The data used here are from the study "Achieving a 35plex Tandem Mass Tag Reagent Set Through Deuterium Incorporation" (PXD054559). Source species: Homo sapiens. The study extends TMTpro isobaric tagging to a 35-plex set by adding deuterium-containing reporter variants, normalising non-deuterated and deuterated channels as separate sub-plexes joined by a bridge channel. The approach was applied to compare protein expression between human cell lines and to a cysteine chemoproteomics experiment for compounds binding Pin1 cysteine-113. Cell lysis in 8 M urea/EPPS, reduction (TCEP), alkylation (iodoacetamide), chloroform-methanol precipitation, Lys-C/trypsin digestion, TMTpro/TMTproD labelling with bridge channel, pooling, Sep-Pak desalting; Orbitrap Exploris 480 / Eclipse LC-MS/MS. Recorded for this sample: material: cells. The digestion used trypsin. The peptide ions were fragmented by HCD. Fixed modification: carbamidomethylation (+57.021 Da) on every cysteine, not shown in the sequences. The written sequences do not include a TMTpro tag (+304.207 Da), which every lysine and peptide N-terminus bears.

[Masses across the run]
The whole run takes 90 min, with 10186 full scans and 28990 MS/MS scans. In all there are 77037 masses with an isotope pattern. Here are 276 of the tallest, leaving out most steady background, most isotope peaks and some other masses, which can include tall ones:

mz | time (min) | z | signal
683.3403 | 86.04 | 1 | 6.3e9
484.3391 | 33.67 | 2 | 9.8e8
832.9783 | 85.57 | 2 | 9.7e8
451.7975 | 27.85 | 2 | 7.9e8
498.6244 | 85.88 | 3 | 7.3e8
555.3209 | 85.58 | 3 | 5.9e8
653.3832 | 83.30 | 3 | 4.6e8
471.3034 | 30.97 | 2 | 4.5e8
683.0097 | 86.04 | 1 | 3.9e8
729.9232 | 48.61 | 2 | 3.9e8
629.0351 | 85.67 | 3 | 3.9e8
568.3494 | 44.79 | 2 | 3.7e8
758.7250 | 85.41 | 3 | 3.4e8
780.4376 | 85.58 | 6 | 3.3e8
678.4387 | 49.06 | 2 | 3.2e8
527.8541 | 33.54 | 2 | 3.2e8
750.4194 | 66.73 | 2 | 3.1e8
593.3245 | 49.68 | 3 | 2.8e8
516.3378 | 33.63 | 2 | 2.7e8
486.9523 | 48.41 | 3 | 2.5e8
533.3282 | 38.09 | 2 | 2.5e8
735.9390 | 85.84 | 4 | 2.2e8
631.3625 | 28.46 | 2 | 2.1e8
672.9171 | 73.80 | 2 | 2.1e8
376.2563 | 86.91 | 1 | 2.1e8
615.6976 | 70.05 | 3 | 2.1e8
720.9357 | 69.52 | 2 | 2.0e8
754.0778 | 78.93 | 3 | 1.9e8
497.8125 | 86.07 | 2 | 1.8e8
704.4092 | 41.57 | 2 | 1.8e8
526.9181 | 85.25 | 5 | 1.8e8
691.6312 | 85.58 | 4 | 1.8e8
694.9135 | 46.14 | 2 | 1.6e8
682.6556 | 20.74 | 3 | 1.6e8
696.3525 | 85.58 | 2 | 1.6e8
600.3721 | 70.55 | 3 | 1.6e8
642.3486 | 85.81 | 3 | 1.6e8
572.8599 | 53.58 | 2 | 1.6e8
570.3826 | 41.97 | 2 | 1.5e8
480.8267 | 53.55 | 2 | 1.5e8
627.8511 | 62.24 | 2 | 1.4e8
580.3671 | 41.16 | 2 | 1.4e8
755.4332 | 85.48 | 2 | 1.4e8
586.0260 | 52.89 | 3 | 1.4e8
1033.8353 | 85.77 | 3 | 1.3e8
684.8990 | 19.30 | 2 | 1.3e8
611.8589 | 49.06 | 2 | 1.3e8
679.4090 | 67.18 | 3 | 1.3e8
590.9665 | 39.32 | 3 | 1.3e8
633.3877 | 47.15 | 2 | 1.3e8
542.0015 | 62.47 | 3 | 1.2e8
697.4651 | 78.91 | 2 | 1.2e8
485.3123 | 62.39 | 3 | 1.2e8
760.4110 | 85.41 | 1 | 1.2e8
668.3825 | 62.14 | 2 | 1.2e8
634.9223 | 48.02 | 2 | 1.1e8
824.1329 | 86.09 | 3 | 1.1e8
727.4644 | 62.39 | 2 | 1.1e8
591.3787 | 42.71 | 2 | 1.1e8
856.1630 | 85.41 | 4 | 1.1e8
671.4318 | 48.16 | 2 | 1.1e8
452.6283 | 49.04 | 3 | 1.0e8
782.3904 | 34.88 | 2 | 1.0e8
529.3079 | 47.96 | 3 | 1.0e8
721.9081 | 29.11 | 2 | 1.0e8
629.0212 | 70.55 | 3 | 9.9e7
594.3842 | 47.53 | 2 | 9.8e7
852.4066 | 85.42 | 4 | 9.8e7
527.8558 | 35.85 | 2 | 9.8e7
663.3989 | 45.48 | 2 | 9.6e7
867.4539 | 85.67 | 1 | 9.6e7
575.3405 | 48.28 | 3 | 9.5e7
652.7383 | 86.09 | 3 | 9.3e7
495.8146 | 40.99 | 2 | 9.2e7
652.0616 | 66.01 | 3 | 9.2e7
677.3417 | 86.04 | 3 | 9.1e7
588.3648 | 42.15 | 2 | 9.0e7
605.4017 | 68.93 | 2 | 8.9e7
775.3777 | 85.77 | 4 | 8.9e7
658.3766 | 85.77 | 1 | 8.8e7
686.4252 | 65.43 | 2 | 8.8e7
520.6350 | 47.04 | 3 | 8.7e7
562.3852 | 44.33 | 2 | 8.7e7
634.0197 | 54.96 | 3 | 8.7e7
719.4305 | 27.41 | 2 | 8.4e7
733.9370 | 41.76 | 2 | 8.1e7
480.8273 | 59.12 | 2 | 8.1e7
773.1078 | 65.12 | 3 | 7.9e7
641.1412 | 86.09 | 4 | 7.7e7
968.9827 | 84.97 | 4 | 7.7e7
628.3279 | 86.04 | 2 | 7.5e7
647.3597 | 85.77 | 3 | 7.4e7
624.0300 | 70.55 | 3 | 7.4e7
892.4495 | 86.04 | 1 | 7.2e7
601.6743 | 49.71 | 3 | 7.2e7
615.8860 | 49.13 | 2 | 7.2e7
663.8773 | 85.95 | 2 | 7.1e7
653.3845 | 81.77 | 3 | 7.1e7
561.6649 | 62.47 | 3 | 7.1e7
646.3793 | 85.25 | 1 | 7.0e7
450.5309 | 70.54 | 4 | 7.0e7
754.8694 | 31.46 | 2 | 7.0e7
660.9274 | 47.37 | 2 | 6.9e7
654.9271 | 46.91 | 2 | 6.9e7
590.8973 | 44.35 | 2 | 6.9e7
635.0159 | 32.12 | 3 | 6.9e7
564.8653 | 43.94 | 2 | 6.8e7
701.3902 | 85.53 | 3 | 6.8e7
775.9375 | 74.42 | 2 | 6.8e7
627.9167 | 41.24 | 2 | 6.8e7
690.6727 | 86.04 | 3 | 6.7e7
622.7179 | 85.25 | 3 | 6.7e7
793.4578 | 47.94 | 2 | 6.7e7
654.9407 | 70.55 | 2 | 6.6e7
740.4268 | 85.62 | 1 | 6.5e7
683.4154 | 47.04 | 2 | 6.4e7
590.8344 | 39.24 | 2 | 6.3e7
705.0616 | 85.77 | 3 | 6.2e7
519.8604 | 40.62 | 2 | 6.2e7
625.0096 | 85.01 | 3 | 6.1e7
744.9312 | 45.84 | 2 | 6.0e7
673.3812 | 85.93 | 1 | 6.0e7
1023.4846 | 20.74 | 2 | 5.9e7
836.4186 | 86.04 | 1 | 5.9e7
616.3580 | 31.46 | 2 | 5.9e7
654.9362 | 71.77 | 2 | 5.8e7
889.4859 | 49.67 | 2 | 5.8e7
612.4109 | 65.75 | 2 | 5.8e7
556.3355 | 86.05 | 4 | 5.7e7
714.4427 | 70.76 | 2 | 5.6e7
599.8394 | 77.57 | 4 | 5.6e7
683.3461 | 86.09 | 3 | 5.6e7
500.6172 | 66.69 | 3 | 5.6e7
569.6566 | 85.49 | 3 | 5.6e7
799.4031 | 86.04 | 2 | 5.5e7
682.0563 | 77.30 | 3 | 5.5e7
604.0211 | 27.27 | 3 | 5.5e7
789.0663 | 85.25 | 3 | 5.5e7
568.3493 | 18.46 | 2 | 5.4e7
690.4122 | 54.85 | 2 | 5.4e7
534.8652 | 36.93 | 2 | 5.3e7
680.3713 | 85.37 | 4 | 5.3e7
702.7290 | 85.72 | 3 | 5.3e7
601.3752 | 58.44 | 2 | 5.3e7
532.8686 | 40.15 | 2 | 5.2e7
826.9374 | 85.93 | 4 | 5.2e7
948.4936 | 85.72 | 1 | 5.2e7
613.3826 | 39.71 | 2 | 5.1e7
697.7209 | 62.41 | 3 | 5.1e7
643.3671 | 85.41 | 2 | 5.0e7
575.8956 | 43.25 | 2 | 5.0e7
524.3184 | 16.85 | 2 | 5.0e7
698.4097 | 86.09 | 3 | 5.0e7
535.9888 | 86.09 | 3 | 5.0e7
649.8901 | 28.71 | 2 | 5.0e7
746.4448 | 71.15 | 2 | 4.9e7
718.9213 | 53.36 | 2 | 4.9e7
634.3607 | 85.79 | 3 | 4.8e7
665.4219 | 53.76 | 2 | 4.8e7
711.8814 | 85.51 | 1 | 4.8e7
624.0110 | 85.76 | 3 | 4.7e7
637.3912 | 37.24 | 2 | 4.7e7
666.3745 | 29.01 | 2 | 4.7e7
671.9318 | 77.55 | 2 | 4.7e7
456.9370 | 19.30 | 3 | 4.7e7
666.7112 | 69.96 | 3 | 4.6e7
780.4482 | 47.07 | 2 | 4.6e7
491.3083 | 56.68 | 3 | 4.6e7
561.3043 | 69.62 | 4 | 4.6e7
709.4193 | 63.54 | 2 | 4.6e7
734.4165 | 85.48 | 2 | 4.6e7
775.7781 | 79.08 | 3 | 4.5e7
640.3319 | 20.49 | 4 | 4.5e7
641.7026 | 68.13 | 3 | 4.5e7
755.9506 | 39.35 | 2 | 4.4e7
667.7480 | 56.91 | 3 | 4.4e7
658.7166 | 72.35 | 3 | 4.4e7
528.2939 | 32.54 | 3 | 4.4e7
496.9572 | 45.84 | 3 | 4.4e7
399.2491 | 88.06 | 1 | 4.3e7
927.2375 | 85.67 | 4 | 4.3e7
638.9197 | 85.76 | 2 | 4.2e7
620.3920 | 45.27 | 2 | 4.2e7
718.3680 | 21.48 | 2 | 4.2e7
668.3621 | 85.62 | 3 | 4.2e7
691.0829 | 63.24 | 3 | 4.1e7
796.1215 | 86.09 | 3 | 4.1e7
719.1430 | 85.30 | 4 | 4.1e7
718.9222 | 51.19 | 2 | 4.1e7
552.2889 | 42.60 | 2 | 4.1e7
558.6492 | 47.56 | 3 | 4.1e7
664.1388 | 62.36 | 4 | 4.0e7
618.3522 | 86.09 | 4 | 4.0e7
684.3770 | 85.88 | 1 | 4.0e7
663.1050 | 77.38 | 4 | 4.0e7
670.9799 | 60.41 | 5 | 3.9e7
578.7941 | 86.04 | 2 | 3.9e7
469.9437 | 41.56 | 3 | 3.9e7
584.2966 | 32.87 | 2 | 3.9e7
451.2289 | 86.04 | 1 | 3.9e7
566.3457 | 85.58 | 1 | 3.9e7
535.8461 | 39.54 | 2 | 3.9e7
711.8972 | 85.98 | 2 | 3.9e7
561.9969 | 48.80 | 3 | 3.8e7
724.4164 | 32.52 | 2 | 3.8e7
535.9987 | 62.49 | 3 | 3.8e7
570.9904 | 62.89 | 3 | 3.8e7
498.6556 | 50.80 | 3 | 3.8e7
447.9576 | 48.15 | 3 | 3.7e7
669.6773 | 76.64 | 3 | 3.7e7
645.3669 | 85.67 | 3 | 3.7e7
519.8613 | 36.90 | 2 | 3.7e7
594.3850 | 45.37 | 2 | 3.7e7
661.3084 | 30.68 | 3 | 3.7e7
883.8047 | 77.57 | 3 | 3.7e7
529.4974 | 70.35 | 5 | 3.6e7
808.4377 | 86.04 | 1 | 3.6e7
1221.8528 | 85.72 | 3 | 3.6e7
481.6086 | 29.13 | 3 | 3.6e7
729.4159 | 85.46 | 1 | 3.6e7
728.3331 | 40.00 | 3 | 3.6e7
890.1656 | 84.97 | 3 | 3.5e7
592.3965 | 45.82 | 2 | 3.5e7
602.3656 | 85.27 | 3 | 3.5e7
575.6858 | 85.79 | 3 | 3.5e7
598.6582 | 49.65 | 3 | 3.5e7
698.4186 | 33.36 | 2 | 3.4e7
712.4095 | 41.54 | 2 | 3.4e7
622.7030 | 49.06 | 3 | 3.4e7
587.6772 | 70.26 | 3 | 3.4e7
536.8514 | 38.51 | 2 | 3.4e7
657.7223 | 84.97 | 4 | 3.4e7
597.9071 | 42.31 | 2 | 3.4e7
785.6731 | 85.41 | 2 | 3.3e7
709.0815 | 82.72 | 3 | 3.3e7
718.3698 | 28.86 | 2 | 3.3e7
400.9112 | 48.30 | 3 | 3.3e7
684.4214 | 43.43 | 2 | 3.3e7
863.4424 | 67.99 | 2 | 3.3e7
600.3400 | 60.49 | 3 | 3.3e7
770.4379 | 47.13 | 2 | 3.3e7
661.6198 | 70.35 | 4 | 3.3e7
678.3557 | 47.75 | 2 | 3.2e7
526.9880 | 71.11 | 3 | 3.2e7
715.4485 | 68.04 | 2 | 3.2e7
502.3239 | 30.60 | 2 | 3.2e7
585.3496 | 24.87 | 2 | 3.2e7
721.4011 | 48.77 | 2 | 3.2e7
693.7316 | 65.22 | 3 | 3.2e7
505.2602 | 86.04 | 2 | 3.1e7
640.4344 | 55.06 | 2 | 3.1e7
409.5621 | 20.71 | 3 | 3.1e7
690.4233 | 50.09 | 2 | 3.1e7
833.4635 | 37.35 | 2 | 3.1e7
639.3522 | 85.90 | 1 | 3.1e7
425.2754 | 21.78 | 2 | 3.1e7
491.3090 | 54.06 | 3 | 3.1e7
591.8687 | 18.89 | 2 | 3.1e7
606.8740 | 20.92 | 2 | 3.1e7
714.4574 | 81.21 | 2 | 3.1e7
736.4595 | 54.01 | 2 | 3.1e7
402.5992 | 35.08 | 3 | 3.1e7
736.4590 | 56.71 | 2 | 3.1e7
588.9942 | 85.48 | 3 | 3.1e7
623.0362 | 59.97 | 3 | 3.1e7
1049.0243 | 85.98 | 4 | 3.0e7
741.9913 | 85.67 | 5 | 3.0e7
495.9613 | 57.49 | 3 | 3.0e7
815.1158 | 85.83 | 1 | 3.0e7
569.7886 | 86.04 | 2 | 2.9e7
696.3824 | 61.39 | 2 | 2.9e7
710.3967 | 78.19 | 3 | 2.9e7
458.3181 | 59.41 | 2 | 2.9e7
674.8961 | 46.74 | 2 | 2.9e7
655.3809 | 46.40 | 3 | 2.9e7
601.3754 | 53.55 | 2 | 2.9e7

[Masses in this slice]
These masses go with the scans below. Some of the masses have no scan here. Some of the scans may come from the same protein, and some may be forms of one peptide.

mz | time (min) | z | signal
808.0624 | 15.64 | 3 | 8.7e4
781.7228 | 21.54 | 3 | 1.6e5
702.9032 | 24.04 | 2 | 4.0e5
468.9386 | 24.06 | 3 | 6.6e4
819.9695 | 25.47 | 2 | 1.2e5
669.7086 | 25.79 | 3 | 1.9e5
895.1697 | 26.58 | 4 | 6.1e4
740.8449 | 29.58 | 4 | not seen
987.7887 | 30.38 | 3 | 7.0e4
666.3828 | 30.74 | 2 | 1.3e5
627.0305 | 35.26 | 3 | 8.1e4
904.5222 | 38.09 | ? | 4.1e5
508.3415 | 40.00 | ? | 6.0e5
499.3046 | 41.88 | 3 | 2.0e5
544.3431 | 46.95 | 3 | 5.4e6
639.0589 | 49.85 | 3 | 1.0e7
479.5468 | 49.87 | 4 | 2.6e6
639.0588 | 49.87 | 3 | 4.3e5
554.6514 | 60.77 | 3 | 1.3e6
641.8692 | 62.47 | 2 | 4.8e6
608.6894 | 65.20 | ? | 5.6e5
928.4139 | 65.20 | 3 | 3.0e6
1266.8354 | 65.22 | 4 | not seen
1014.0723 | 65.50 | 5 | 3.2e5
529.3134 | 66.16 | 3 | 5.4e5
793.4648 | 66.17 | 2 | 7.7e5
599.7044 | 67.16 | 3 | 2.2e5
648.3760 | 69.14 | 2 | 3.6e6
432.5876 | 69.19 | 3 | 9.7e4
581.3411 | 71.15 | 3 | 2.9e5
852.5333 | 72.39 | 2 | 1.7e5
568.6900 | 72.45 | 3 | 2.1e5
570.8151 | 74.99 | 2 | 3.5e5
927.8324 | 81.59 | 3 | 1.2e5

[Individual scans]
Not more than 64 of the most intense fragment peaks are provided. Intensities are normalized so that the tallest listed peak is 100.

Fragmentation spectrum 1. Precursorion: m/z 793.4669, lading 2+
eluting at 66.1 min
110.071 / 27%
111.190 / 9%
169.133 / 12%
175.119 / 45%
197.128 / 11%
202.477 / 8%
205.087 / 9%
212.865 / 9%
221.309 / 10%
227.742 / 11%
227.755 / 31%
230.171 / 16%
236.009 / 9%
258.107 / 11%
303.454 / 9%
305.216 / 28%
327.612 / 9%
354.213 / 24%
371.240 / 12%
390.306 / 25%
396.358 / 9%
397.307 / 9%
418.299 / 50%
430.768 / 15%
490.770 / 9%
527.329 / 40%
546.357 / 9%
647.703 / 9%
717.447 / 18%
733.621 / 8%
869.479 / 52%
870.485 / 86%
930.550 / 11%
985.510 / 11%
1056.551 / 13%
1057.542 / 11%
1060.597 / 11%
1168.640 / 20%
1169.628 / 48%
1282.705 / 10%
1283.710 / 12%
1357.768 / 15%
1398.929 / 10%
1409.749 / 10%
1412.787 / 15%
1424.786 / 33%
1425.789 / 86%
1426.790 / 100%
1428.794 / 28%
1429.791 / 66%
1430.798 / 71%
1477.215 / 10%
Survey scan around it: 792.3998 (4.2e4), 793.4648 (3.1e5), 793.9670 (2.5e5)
Ion assignments: 175.119 is y1, 371.240 is y3, 527.329 is y5, 869.479 is y9, 1168.640 is y12, 418.299 is b1, 717.447 is b4, 930.550 is b7, 354.213 is y3-17, 390.306 is a1, 258.107 is internal ADA, 305.216 is tag ion
Assignment: ILADAAAEGVPVR - 99%

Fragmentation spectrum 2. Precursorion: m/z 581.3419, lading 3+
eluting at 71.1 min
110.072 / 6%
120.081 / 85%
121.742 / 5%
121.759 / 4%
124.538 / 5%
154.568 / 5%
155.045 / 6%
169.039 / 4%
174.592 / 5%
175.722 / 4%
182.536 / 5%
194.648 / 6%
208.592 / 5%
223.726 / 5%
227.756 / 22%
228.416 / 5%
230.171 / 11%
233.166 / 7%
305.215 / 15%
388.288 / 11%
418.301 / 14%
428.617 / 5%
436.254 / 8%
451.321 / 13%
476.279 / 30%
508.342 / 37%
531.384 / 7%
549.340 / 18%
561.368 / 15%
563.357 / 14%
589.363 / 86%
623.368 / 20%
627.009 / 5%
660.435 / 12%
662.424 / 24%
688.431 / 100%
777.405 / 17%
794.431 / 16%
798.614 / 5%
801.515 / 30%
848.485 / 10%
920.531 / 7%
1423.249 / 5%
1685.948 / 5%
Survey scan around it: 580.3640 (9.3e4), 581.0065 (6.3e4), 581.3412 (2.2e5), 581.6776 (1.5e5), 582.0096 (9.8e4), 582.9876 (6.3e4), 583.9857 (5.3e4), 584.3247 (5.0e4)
Ion assignments: 451.321 is y1, 508.342 is y2, 623.368 is y3, 794.431 is y5, 476.279 is b2, 589.363 is b3, 688.431 is b4, 801.515 is b5, 777.405 is y5-17, 561.368 is a3, 660.435 is a4, 120.081 is imm F, 305.215 is tag ion
Assignment: NGLVLFGNDGK - 99%

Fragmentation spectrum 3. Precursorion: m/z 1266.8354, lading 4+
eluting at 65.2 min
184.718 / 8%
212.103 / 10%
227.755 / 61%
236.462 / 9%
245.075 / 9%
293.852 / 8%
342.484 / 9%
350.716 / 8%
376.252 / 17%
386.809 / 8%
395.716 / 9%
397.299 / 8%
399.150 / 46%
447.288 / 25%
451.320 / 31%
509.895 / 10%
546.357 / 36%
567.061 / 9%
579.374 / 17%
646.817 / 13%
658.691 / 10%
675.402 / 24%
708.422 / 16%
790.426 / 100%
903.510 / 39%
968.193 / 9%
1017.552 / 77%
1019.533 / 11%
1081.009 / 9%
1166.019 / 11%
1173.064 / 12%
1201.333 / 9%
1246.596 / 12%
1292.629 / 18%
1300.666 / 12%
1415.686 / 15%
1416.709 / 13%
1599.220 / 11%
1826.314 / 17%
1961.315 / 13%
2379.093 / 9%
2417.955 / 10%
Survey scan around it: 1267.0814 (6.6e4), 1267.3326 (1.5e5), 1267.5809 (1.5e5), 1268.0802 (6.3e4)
Ion assignments: 451.320 is y1, 579.374 is y2, 708.422 is y3, 1292.629 is y8, 646.817 is y8^2+, 376.252 is b1, 447.288 is b2, 546.357 is b3, 675.402 is b4, 790.426 is b5, 903.510 is b6, 1017.552 is b7, 1300.666 is b10, 1415.686 is b11, 212.103 is internal NP, 245.075 is internal ED, 399.150 is internal PADD
Assignment: AAVEDINPADDPNNQGEDEFEEAEQVREENLPDENEEQK - 90%

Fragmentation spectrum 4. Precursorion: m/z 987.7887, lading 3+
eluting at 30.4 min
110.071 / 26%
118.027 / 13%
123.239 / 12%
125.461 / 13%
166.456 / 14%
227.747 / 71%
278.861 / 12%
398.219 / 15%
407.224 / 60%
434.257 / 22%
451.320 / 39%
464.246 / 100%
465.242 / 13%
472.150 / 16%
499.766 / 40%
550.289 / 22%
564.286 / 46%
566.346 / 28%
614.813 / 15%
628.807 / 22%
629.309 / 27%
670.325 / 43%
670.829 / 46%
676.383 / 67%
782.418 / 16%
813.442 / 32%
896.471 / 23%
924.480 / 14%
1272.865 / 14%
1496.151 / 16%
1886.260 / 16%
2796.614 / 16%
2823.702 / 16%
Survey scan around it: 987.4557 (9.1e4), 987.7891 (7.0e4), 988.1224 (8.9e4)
Ion assignments: 451.320 is y1, 566.346 is y2, 782.418 is y4, 896.471 is y5, 434.257 is b1, 676.383 is b3, 813.442 is b4, 407.224 is b4^2+, 464.246 is b5^2+, 499.766 is b6^2+, 564.286 is b7^2+, 628.807 is b8^2+, 398.219 is b4-18^2+, 670.325 is b9-18^2+, 110.071 is imm H, 629.309 is b8^2+ isotope, 670.829 is b9-18^2+ isotope
Assignment: ELEHNAEETYGENDENTDDK as its M+1 isotope - 90%; or ELEHNAEETYGEN(deam)DENTDDK - 5%

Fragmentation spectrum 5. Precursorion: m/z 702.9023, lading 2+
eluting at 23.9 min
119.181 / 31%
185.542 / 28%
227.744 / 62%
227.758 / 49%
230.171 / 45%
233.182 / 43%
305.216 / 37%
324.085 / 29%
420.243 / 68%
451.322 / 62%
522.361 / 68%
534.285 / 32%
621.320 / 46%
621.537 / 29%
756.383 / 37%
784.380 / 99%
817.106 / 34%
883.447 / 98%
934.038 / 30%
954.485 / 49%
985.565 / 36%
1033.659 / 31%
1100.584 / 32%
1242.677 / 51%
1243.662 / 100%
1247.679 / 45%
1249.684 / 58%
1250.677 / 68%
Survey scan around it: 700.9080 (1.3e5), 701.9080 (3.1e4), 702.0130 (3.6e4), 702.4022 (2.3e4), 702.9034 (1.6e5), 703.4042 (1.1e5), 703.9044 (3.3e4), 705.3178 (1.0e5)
Ion assignments: 451.322 is y1, 522.361 is y2, 985.565 is y7, 420.243 is b1, 534.285 is b3, 621.320 is b4, 784.380 is b5, 883.447 is b6, 954.485 is b7, 756.383 is a5, 305.216 is tag ion
Assignment: DGGSYVAK - 99%

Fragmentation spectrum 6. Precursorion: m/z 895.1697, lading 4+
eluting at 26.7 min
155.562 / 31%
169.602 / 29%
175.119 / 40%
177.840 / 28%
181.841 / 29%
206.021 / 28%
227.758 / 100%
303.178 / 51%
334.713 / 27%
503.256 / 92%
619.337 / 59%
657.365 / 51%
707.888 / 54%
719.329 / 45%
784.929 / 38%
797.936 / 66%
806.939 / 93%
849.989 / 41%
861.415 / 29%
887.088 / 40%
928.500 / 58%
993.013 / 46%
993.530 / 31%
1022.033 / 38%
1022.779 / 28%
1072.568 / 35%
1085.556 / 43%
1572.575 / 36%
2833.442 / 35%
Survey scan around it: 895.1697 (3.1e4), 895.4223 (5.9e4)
Ion assignments: 175.119 is y1, 303.178 is y3, 503.256 is y5, 719.329 is y7, 657.365 is b10^2+, 707.888 is b11^2+, 806.939 is b13^2+, 1085.556 is b18^2+, 797.936 is b13-18^2+
Assignment: RRPGASPTGETPTIEEGEEDEDEASEAEGAR as its M+1 isotope - 90%

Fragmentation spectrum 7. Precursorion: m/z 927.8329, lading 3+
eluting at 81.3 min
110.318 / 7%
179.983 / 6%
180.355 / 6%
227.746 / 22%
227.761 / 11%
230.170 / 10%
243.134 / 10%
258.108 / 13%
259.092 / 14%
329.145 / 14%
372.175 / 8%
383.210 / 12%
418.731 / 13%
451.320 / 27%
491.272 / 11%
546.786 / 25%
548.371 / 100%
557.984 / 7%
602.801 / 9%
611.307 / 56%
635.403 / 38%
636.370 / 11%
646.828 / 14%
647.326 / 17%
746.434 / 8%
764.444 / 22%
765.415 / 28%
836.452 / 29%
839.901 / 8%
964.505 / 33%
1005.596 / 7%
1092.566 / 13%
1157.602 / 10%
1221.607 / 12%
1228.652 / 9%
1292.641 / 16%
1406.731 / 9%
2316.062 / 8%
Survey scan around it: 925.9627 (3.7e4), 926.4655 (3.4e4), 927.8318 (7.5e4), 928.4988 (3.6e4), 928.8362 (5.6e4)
Ion assignments: 451.320 is y1, 548.371 is y2, 635.403 is y3, 764.444 is y4, 1005.596 is y6, 636.370 is b3, 765.415 is b4, 836.452 is b5, 964.505 is b6, 1092.566 is b7, 1221.607 is b8, 1292.641 is b9, 746.434 is y4-18, 1157.602 is b8-64, 1228.652 is b9-64, 243.134 is internal LE, 258.108 is internal QE, 259.092 is internal EE, 329.145 is internal EAQ, 372.175 is internal LEE
Assignment: AM(ox)LEAQQEALEELQLESPK - 99%

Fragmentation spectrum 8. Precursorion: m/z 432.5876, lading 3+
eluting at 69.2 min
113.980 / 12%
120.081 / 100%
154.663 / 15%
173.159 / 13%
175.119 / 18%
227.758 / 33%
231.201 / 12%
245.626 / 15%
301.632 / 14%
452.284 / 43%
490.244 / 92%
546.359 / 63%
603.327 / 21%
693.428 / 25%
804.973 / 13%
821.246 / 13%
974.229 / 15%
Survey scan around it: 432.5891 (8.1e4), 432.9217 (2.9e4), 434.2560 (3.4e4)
Ion assignments: 175.119 is y1, 490.244 is y4, 245.626 is y4^2+, 603.327 is y5, 546.359 is b2, 693.428 is b3, 120.081 is imm F
Assignment: QLFLPSMR - 98%

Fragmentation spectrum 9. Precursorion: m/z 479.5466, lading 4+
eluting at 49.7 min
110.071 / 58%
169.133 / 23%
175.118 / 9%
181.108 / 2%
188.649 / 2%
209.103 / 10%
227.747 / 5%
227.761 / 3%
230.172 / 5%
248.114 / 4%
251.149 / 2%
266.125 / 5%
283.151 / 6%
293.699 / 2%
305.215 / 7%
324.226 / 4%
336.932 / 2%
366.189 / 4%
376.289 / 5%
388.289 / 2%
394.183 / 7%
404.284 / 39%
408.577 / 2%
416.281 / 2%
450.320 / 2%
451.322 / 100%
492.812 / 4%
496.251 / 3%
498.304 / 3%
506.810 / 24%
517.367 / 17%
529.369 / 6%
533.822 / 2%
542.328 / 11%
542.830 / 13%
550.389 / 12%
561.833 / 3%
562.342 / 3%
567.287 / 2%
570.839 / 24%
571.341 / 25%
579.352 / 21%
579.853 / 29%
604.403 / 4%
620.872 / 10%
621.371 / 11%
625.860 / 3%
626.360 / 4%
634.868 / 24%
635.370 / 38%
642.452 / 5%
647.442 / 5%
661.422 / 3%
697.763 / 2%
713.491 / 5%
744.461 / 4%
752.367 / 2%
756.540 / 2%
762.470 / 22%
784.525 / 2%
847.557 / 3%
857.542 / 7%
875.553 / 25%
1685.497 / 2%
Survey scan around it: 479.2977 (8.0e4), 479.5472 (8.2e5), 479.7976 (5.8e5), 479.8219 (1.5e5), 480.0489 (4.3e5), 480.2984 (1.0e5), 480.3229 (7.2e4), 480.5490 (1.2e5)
Ion assignments: 451.322 is y1, 550.389 is y2, 647.442 is y3, 324.226 is y3^2+, 404.284 is b1, 517.367 is b2, 604.403 is b3, 661.422 is b4, 762.470 is b5, 875.553 is b6, 506.810 is b7^2+, 542.328 is b8^2+, 570.839 is b9^2+, 634.868 is b10^2+, 744.461 is b5-18, 857.542 is b6-18, 561.833 is b9-18^2+, 625.860 is b10-18^2+, 626.360 is b10-17^2+, 376.289 is a1, 847.557 is a6, 181.108 is internal HA-28, 209.103 is internal HA, 251.149 is internal IH, 266.125 is internal HAG, 394.183 is internal HAGQ, 110.071 is imm H, 305.215 is tag ion, 542.830 is b8^2+ isotope, 571.341 is b9^2+ isotope
Assignment: VLSGTIHAGQPVK - 99%

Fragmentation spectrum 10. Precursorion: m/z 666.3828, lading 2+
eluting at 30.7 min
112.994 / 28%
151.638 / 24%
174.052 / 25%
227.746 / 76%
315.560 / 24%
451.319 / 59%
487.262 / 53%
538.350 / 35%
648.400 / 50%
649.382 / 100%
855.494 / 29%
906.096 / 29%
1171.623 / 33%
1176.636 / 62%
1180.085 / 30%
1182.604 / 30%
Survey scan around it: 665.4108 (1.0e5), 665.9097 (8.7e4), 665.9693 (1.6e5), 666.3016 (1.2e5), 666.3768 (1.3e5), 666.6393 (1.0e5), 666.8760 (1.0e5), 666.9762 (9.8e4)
Ion assignments: nothing assigned
Assignment: unidentified

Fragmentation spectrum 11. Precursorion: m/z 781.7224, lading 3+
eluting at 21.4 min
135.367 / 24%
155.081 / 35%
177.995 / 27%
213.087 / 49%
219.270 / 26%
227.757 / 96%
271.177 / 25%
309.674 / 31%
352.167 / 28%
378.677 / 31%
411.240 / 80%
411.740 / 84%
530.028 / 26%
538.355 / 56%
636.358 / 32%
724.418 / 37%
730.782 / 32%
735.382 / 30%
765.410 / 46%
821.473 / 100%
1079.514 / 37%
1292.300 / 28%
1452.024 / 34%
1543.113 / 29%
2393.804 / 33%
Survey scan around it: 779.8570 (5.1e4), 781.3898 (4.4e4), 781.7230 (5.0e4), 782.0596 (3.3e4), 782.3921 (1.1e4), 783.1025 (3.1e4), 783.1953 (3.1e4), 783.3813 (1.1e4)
Ion assignments: 538.355 is y2, 724.418 is y4, 821.473 is y5, 411.240 is y5^2+, 636.358 is b3, 1079.514 is b7, 411.740 is y5^2+ isotope
Assignment: TETQAEDTEPDPGESK as its M+1 isotope - 90%

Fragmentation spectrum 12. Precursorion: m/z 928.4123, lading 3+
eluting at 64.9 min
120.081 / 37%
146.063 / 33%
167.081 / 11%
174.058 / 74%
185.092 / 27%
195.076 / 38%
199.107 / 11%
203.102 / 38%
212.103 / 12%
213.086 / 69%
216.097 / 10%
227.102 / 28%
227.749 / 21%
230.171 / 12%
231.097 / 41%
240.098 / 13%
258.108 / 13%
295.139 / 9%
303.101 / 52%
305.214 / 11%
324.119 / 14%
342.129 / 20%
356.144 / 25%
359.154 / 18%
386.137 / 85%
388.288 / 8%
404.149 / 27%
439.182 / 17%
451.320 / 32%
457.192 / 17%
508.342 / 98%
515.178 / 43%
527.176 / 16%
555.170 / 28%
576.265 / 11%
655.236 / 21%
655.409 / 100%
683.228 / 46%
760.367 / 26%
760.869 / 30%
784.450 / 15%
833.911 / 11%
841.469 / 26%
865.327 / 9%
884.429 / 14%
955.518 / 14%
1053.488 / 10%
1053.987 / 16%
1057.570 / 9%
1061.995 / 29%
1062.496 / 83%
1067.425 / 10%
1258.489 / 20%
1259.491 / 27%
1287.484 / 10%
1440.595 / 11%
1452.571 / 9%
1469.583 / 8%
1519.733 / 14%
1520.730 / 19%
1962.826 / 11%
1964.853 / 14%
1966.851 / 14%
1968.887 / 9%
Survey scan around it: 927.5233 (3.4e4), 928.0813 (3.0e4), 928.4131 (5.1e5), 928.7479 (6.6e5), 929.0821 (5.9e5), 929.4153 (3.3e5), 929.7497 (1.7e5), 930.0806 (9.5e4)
Ion assignments: nothing assigned
Assignment: not identified

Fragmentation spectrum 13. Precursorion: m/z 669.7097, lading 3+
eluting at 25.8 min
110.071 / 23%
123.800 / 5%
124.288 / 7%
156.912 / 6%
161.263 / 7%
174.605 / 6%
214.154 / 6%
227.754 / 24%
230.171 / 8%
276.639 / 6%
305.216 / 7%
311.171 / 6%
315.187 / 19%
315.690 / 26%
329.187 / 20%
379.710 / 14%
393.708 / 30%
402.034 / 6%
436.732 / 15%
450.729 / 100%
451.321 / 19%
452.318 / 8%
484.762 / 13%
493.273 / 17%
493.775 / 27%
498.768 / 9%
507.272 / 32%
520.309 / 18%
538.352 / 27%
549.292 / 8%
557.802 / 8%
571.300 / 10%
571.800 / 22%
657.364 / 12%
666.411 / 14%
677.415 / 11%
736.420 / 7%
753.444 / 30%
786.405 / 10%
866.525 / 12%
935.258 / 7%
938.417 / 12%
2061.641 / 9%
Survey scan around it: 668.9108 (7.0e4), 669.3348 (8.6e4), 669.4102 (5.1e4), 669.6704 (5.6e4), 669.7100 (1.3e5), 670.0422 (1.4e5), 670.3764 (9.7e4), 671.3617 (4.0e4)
Ion assignments: 451.321 is y1, 538.352 is y2, 666.411 is y3, 753.444 is y4, 866.525 is y5, 520.309 is b2, 657.364 is b3, 329.187 is b3^2+, 786.405 is b4, 393.708 is b4^2+, 450.729 is b5^2+, 507.272 is b6^2+, 571.300 is b7^2+, 736.420 is y4-17, 110.071 is imm H, 305.216 is tag ion
Assignment: NTHENIQLSQSK - 99%

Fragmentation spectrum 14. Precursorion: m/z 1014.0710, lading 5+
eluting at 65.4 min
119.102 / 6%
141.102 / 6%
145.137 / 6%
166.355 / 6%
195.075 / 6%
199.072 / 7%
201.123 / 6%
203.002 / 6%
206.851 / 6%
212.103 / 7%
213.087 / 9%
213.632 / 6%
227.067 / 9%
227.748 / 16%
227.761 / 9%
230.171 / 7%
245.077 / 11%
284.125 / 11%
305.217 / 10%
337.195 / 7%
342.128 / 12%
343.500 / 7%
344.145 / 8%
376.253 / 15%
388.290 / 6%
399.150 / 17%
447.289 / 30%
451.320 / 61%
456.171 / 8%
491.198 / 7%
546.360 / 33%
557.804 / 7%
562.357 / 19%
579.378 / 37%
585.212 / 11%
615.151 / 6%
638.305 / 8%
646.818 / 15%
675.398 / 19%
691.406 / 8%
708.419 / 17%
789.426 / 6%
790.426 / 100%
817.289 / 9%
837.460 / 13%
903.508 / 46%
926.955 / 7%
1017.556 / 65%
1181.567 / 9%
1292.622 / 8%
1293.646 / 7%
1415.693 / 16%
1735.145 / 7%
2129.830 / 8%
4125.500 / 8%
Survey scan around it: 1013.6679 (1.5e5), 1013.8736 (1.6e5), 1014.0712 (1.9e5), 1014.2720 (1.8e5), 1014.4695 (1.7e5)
Ion assignments: 451.320 is y1, 579.378 is y2, 708.419 is y3, 837.460 is y4, 1292.622 is y8, 646.818 is y8^2+, 1181.567 is y17^2+, 376.253 is b1, 447.289 is b2, 546.360 is b3, 675.398 is b4, 790.426 is b5, 903.508 is b6, 1017.556 is b7, 1415.693 is b11, 562.357 is y2-17, 638.305 is y8-17^2+, 212.103 is internal NP, 213.087 is internal DP, 227.067 is internal ED-18, 245.077 is internal ED, 284.125 is internal PAD, 342.128 is internal PDE, 344.145 is internal VED, 399.150 is internal PADD, 456.171 is internal PDEN, 585.212 is internal PDENE, 305.217 is tag ion
Assignment: AAVEDINPADDPNNQGEDEFEEAEQVREEN(deam)LPDENEEQK as its M+1 isotope - 35%; or AAVEDINPADDPNNQGEDEFEEAEQVREENLPDENEEQK as its M+2 isotope - 30%; or AAVEDINPADDPNNQGEDEFEEAEQ(deam)VREENLPDENEEQK as its M+1 isotope - 10%; or none of these - 25%

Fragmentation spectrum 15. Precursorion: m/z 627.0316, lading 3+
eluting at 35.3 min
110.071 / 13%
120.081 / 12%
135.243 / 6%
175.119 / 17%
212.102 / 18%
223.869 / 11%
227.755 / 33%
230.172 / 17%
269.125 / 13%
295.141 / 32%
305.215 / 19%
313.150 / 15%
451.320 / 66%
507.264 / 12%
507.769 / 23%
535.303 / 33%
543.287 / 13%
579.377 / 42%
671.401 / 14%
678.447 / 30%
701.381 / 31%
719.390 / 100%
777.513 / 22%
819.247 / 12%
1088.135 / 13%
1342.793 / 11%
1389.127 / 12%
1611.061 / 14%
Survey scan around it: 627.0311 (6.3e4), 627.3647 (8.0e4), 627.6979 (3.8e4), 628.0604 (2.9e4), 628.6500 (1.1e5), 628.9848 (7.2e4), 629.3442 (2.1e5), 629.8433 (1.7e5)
Ion assignments: 451.320 is y1, 579.377 is y2, 678.447 is y3, 777.513 is y4, 535.303 is b2, 719.390 is b4, 701.381 is b4-18, 212.102 is internal PN, 295.141 is internal PNT-18, 313.150 is internal PNT, 305.215 is tag ion
Assignment: TEPSPNTAVVQK - 99%

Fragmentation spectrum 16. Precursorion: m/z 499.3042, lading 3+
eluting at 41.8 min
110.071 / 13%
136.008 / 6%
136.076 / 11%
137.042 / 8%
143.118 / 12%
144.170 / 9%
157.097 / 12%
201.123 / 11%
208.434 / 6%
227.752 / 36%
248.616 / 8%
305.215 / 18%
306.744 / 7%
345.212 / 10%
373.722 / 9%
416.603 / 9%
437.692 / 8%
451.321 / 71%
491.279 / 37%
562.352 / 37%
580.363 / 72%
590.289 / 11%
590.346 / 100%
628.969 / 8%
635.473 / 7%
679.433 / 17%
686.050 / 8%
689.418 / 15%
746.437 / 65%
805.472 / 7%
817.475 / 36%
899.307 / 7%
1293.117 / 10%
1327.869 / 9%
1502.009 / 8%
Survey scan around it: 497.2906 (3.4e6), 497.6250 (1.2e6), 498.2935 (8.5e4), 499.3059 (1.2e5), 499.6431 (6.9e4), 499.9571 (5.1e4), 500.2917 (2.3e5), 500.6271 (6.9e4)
Ion assignments: 451.321 is y1, 580.363 is y2, 679.433 is y3, 491.279 is b2, 590.346 is b3, 689.418 is b4, 746.437 is b5, 817.475 is b6, 562.352 is a3, 157.097 is internal GV, 305.215 is tag ion
Assignment: EGVVGAVEK - 99%

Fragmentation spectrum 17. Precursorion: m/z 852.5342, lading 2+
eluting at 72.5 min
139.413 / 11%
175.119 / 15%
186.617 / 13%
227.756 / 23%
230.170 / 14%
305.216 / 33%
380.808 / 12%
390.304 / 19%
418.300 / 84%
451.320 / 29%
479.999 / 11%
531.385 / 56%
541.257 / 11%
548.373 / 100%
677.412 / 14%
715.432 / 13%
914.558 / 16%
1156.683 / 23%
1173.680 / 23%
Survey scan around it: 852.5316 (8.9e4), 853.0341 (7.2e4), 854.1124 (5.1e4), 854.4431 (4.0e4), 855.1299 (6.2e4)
Ion assignments: 451.320 is y1, 548.373 is y2, 677.412 is y3, 1173.680 is y9, 418.300 is b1, 531.385 is b2, 914.558 is b7, 1156.683 is b9, 390.304 is a1, 305.216 is tag ion
Assignment: LLPTGAGLEPK - 99%

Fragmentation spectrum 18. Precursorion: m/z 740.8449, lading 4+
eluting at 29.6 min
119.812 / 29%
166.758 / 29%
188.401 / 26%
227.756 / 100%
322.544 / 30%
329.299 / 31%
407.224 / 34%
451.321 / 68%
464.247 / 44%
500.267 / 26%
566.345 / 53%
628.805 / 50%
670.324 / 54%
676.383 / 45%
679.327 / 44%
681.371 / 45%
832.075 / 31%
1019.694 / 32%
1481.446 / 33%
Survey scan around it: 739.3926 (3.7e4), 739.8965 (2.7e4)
Ion assignments: 451.321 is y1, 566.345 is y2, 681.371 is y3, 676.383 is b3, 407.224 is b4^2+, 464.247 is b5^2+, 628.805 is b8^2+, 679.327 is b9^2+, 670.324 is b9-18^2+
Assignment: ELEHNAEETYGENDENTDDK - 90%

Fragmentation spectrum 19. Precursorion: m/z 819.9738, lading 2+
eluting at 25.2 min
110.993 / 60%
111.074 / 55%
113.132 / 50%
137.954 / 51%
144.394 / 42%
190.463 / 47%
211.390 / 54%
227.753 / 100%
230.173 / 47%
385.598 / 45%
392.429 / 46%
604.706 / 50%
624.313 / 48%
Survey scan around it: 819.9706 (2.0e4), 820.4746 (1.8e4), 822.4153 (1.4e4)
Ion assignments: nothing assigned
Assignment: no reliable match

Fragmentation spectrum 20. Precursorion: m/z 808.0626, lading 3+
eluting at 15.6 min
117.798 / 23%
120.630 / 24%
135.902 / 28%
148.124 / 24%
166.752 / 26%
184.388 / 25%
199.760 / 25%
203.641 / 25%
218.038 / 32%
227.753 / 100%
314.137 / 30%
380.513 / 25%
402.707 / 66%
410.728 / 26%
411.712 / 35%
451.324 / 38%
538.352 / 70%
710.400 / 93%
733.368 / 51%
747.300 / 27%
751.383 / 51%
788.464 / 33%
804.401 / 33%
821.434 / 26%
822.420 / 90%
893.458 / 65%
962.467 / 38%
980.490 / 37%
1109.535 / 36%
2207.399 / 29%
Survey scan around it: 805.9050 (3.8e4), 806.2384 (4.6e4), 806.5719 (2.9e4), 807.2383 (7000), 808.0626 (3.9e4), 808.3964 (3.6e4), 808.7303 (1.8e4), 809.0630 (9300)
Ion assignments: 451.324 is y1, 538.352 is y2, 710.400 is y4, 751.383 is b4, 822.420 is b5, 893.458 is b6, 980.490 is b7, 1109.535 is b8, 821.434 is y5-17, 410.728 is y5-18^2+, 733.368 is b4-18
Assignment: EESTAASETTEGSQGDSK - 90%

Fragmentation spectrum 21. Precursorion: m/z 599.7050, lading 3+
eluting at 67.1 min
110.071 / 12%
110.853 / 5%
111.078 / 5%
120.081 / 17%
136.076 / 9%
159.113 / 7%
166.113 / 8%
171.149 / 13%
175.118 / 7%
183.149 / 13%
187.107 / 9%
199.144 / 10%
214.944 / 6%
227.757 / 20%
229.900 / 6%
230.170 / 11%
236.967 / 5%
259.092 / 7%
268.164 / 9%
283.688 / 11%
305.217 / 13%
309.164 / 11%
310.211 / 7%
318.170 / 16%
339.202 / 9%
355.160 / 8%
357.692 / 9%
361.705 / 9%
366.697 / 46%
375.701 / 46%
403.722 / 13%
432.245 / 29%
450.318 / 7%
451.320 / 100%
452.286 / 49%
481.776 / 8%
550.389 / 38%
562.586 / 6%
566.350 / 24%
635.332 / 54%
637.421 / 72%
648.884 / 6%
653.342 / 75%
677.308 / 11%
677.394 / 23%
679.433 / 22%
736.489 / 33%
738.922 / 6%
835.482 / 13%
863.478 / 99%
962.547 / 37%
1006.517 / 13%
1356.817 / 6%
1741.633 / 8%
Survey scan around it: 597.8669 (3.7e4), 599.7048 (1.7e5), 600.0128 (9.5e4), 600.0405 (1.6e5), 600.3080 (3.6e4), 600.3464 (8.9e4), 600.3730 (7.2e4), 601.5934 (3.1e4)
Ion assignments: 451.320 is y1, 550.389 is y2, 637.421 is y3, 736.489 is y4, 653.342 is b4, 863.478 is b6, 962.547 is b7, 310.211 is y3-18^2+, 635.332 is b4-18, 835.482 is a6, 159.113 is internal VS-28, 171.149 is internal VV-28, 187.107 is internal VS, 199.144 is internal VV, 305.217 is tag ion
Assignment: SSSSPLVVVSVK - 99%

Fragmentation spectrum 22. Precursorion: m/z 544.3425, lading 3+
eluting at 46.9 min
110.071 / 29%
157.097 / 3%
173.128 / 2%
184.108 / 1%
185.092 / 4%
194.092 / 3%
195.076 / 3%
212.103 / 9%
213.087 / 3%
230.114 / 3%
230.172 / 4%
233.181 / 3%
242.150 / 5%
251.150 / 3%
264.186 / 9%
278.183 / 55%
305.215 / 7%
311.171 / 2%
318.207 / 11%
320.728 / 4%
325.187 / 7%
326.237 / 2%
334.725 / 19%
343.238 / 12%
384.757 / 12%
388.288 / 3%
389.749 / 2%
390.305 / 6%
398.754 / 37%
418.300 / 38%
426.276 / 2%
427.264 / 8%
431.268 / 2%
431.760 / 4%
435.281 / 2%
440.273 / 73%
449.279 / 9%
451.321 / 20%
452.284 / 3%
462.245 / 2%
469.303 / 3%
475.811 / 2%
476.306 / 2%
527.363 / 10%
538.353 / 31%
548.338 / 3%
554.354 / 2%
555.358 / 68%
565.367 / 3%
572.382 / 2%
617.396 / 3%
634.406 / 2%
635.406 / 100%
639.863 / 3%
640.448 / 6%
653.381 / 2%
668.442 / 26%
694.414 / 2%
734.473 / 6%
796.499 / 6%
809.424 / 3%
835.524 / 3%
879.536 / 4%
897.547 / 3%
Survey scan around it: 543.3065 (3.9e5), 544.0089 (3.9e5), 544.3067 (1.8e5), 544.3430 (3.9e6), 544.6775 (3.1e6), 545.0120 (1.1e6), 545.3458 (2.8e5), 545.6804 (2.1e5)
Ion assignments: 451.321 is y1, 538.353 is y2, 635.406 is y3, 318.207 is y3^2+, 734.473 is y4, 835.524 is y5, 418.300 is b1, 555.358 is b2, 278.183 is b2^2+, 668.442 is b3, 334.725 is b3^2+, 796.499 is b4, 398.754 is b4^2+, 897.547 is b5, 449.279 is b5^2+, 617.396 is y3-18, 389.749 is b4-18^2+, 879.536 is b5-18, 440.273 is b5-18^2+, 390.305 is a1, 527.363 is a2, 640.448 is a3, 157.097 is internal PS-28, 185.092 is internal PS, 212.103 is internal QT-18, 230.114 is internal QT, 242.150 is internal LQ, 251.150 is internal HL, 110.071 is imm H, 305.215 is tag ion
Assignment: LHLQTVPSK - 99%

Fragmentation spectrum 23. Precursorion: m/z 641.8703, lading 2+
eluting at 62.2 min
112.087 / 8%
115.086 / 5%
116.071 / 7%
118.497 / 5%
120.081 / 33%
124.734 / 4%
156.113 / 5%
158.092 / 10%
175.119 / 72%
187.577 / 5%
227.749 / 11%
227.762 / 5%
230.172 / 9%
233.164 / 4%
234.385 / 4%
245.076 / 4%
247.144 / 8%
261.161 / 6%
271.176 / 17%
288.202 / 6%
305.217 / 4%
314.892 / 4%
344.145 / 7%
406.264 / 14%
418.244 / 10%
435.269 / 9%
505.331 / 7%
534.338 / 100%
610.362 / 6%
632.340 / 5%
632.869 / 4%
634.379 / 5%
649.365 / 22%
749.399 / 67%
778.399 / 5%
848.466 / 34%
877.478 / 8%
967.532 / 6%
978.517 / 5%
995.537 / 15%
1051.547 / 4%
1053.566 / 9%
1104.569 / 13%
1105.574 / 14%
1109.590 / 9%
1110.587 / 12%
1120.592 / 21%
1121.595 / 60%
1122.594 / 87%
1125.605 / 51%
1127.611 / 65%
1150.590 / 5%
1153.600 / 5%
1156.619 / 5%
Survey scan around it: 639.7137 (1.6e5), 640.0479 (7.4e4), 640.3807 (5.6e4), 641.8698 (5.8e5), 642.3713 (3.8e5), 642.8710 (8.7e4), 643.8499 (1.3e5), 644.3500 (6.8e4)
Ion assignments: 175.119 is y1, 288.202 is y2, 435.269 is y3, 534.338 is y4, 649.365 is y5, 877.478 is y7, 406.264 is b1, 505.331 is b2, 634.379 is b3, 749.399 is b4, 848.466 is b5, 995.537 is b6, 158.092 is y1-17, 271.176 is y2-17, 418.244 is y3-17, 632.340 is y5-17, 632.869 is precursor-18^2+, 233.164 is internal FL-28, 245.076 is internal ED, 247.144 is internal VF, 261.161 is internal FL, 344.145 is internal VED, 112.087 is imm R-17, 120.081 is imm F
Assignment: TVEDVFLR - 99%

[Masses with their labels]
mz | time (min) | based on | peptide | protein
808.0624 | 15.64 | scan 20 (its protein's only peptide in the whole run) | EESTAASETTEGSQGDSK | CREBBP (rests on one peptide)
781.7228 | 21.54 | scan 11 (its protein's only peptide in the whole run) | TETQAEDTEPDPGESK as its M+1 isotope | CREBBP (rests on one peptide)
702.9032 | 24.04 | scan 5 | DGGSYVAK | TENT4B
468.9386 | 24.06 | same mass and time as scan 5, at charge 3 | DGGSYVAK | TENT4B
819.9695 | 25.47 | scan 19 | not assigned | -
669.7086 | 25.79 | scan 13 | NTHENIQLSQSK | MBOAT2
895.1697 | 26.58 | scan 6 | RRPGASPTGETPTIEEGEEDEDEASEAEGAR as its M+1 isotope | SLC4A2
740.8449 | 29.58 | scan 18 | ELEHNAEETYGENDENTDDK | GOLIM4
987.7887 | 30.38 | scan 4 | ELEHNAEETYGENDENTDDK as its M+1 isotope | GOLIM4
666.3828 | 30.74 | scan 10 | not assigned | -
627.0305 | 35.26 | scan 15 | TEPSPNTAVVQK | MBOAT2
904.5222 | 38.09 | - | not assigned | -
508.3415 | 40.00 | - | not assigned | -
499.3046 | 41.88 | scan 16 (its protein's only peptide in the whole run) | EGVVGAVEK | SNCG (rests on one peptide)
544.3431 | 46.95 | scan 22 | LHLQTVPSK | MRPS24
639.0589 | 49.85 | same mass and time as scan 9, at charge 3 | VLSGTIHAGQPVK | EFTUD2
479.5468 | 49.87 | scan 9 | VLSGTIHAGQPVK | EFTUD2
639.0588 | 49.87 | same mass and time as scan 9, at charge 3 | VLSGTIHAGQPVK | EFTUD2
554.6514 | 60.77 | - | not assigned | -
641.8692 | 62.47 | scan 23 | TVEDVFLR | MRPS24
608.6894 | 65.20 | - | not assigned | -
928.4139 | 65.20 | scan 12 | not assigned | -
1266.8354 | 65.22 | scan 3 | AAVEDINPADDPNNQGEDEFEEAEQVREENLPDENEEQK | GOLIM4
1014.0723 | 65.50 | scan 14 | AAVEDINPADDPNNQGEDEFEEAEQVREEN(deam)LPDENEEQK as its M+1 isotope (only a guess) | GOLIM4, if the peptide is right
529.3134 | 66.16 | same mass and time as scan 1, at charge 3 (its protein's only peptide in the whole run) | ILADAAAEGVPVR | YIF1B (rests on one peptide)
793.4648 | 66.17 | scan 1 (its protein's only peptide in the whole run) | ILADAAAEGVPVR | YIF1B (rests on one peptide)
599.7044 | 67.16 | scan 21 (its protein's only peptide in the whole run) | SSSSPLVVVSVK | RAD51AP1 (rests on one peptide)
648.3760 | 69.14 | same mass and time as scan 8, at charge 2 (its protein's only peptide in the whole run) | QLFLPSMR | RABIF (rests on one peptide)
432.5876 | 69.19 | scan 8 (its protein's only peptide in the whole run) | QLFLPSMR | RABIF (rests on one peptide)
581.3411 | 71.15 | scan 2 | NGLVLFGNDGK | ALDH1L2
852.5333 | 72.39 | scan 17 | LLPTGAGLEPK | SLC4A2
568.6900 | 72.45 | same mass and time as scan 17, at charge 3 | LLPTGAGLEPK | SLC4A2
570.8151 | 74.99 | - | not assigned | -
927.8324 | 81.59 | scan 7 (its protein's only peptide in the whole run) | AM(ox)LEAQQEALEELQLESPK | MRPL40 (rests on one peptide)

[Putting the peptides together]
- Scans 3, 4 and 18: 2 peptides of Golgi integral membrane protein 4 (GOLIM4, O00461). These scans cover residues 543-581 and 632-651 of its 696 residues. Scan 14 may belong here too.
- Scans 6 and 17: 2 peptides of Anion exchange protein 2 (SLC4A2, P04920). These scans cover residues 108-138 and 643-653 of its 1241 residues.
- Scans 11 and 20: 2 peptides of CREB-binding protein (CREBBP, Q92793). These scans cover residues 999-1014 and 1566-1583 of its 2442 residues.
- Scans 13 and 15: 2 peptides of Membrane-bound glycerophospholipid O-acyltransferase 2 (MBOAT2, Q6ZWT7). These scans cover residues 225-236 and 473-484 of its 520 residues.
- Scans 22 and 23: 2 peptides of Small ribosomal subunit protein uS3m (MRPS24, Q96EL2). These scans cover residues 86-93 and 153-161 of its 167 residues.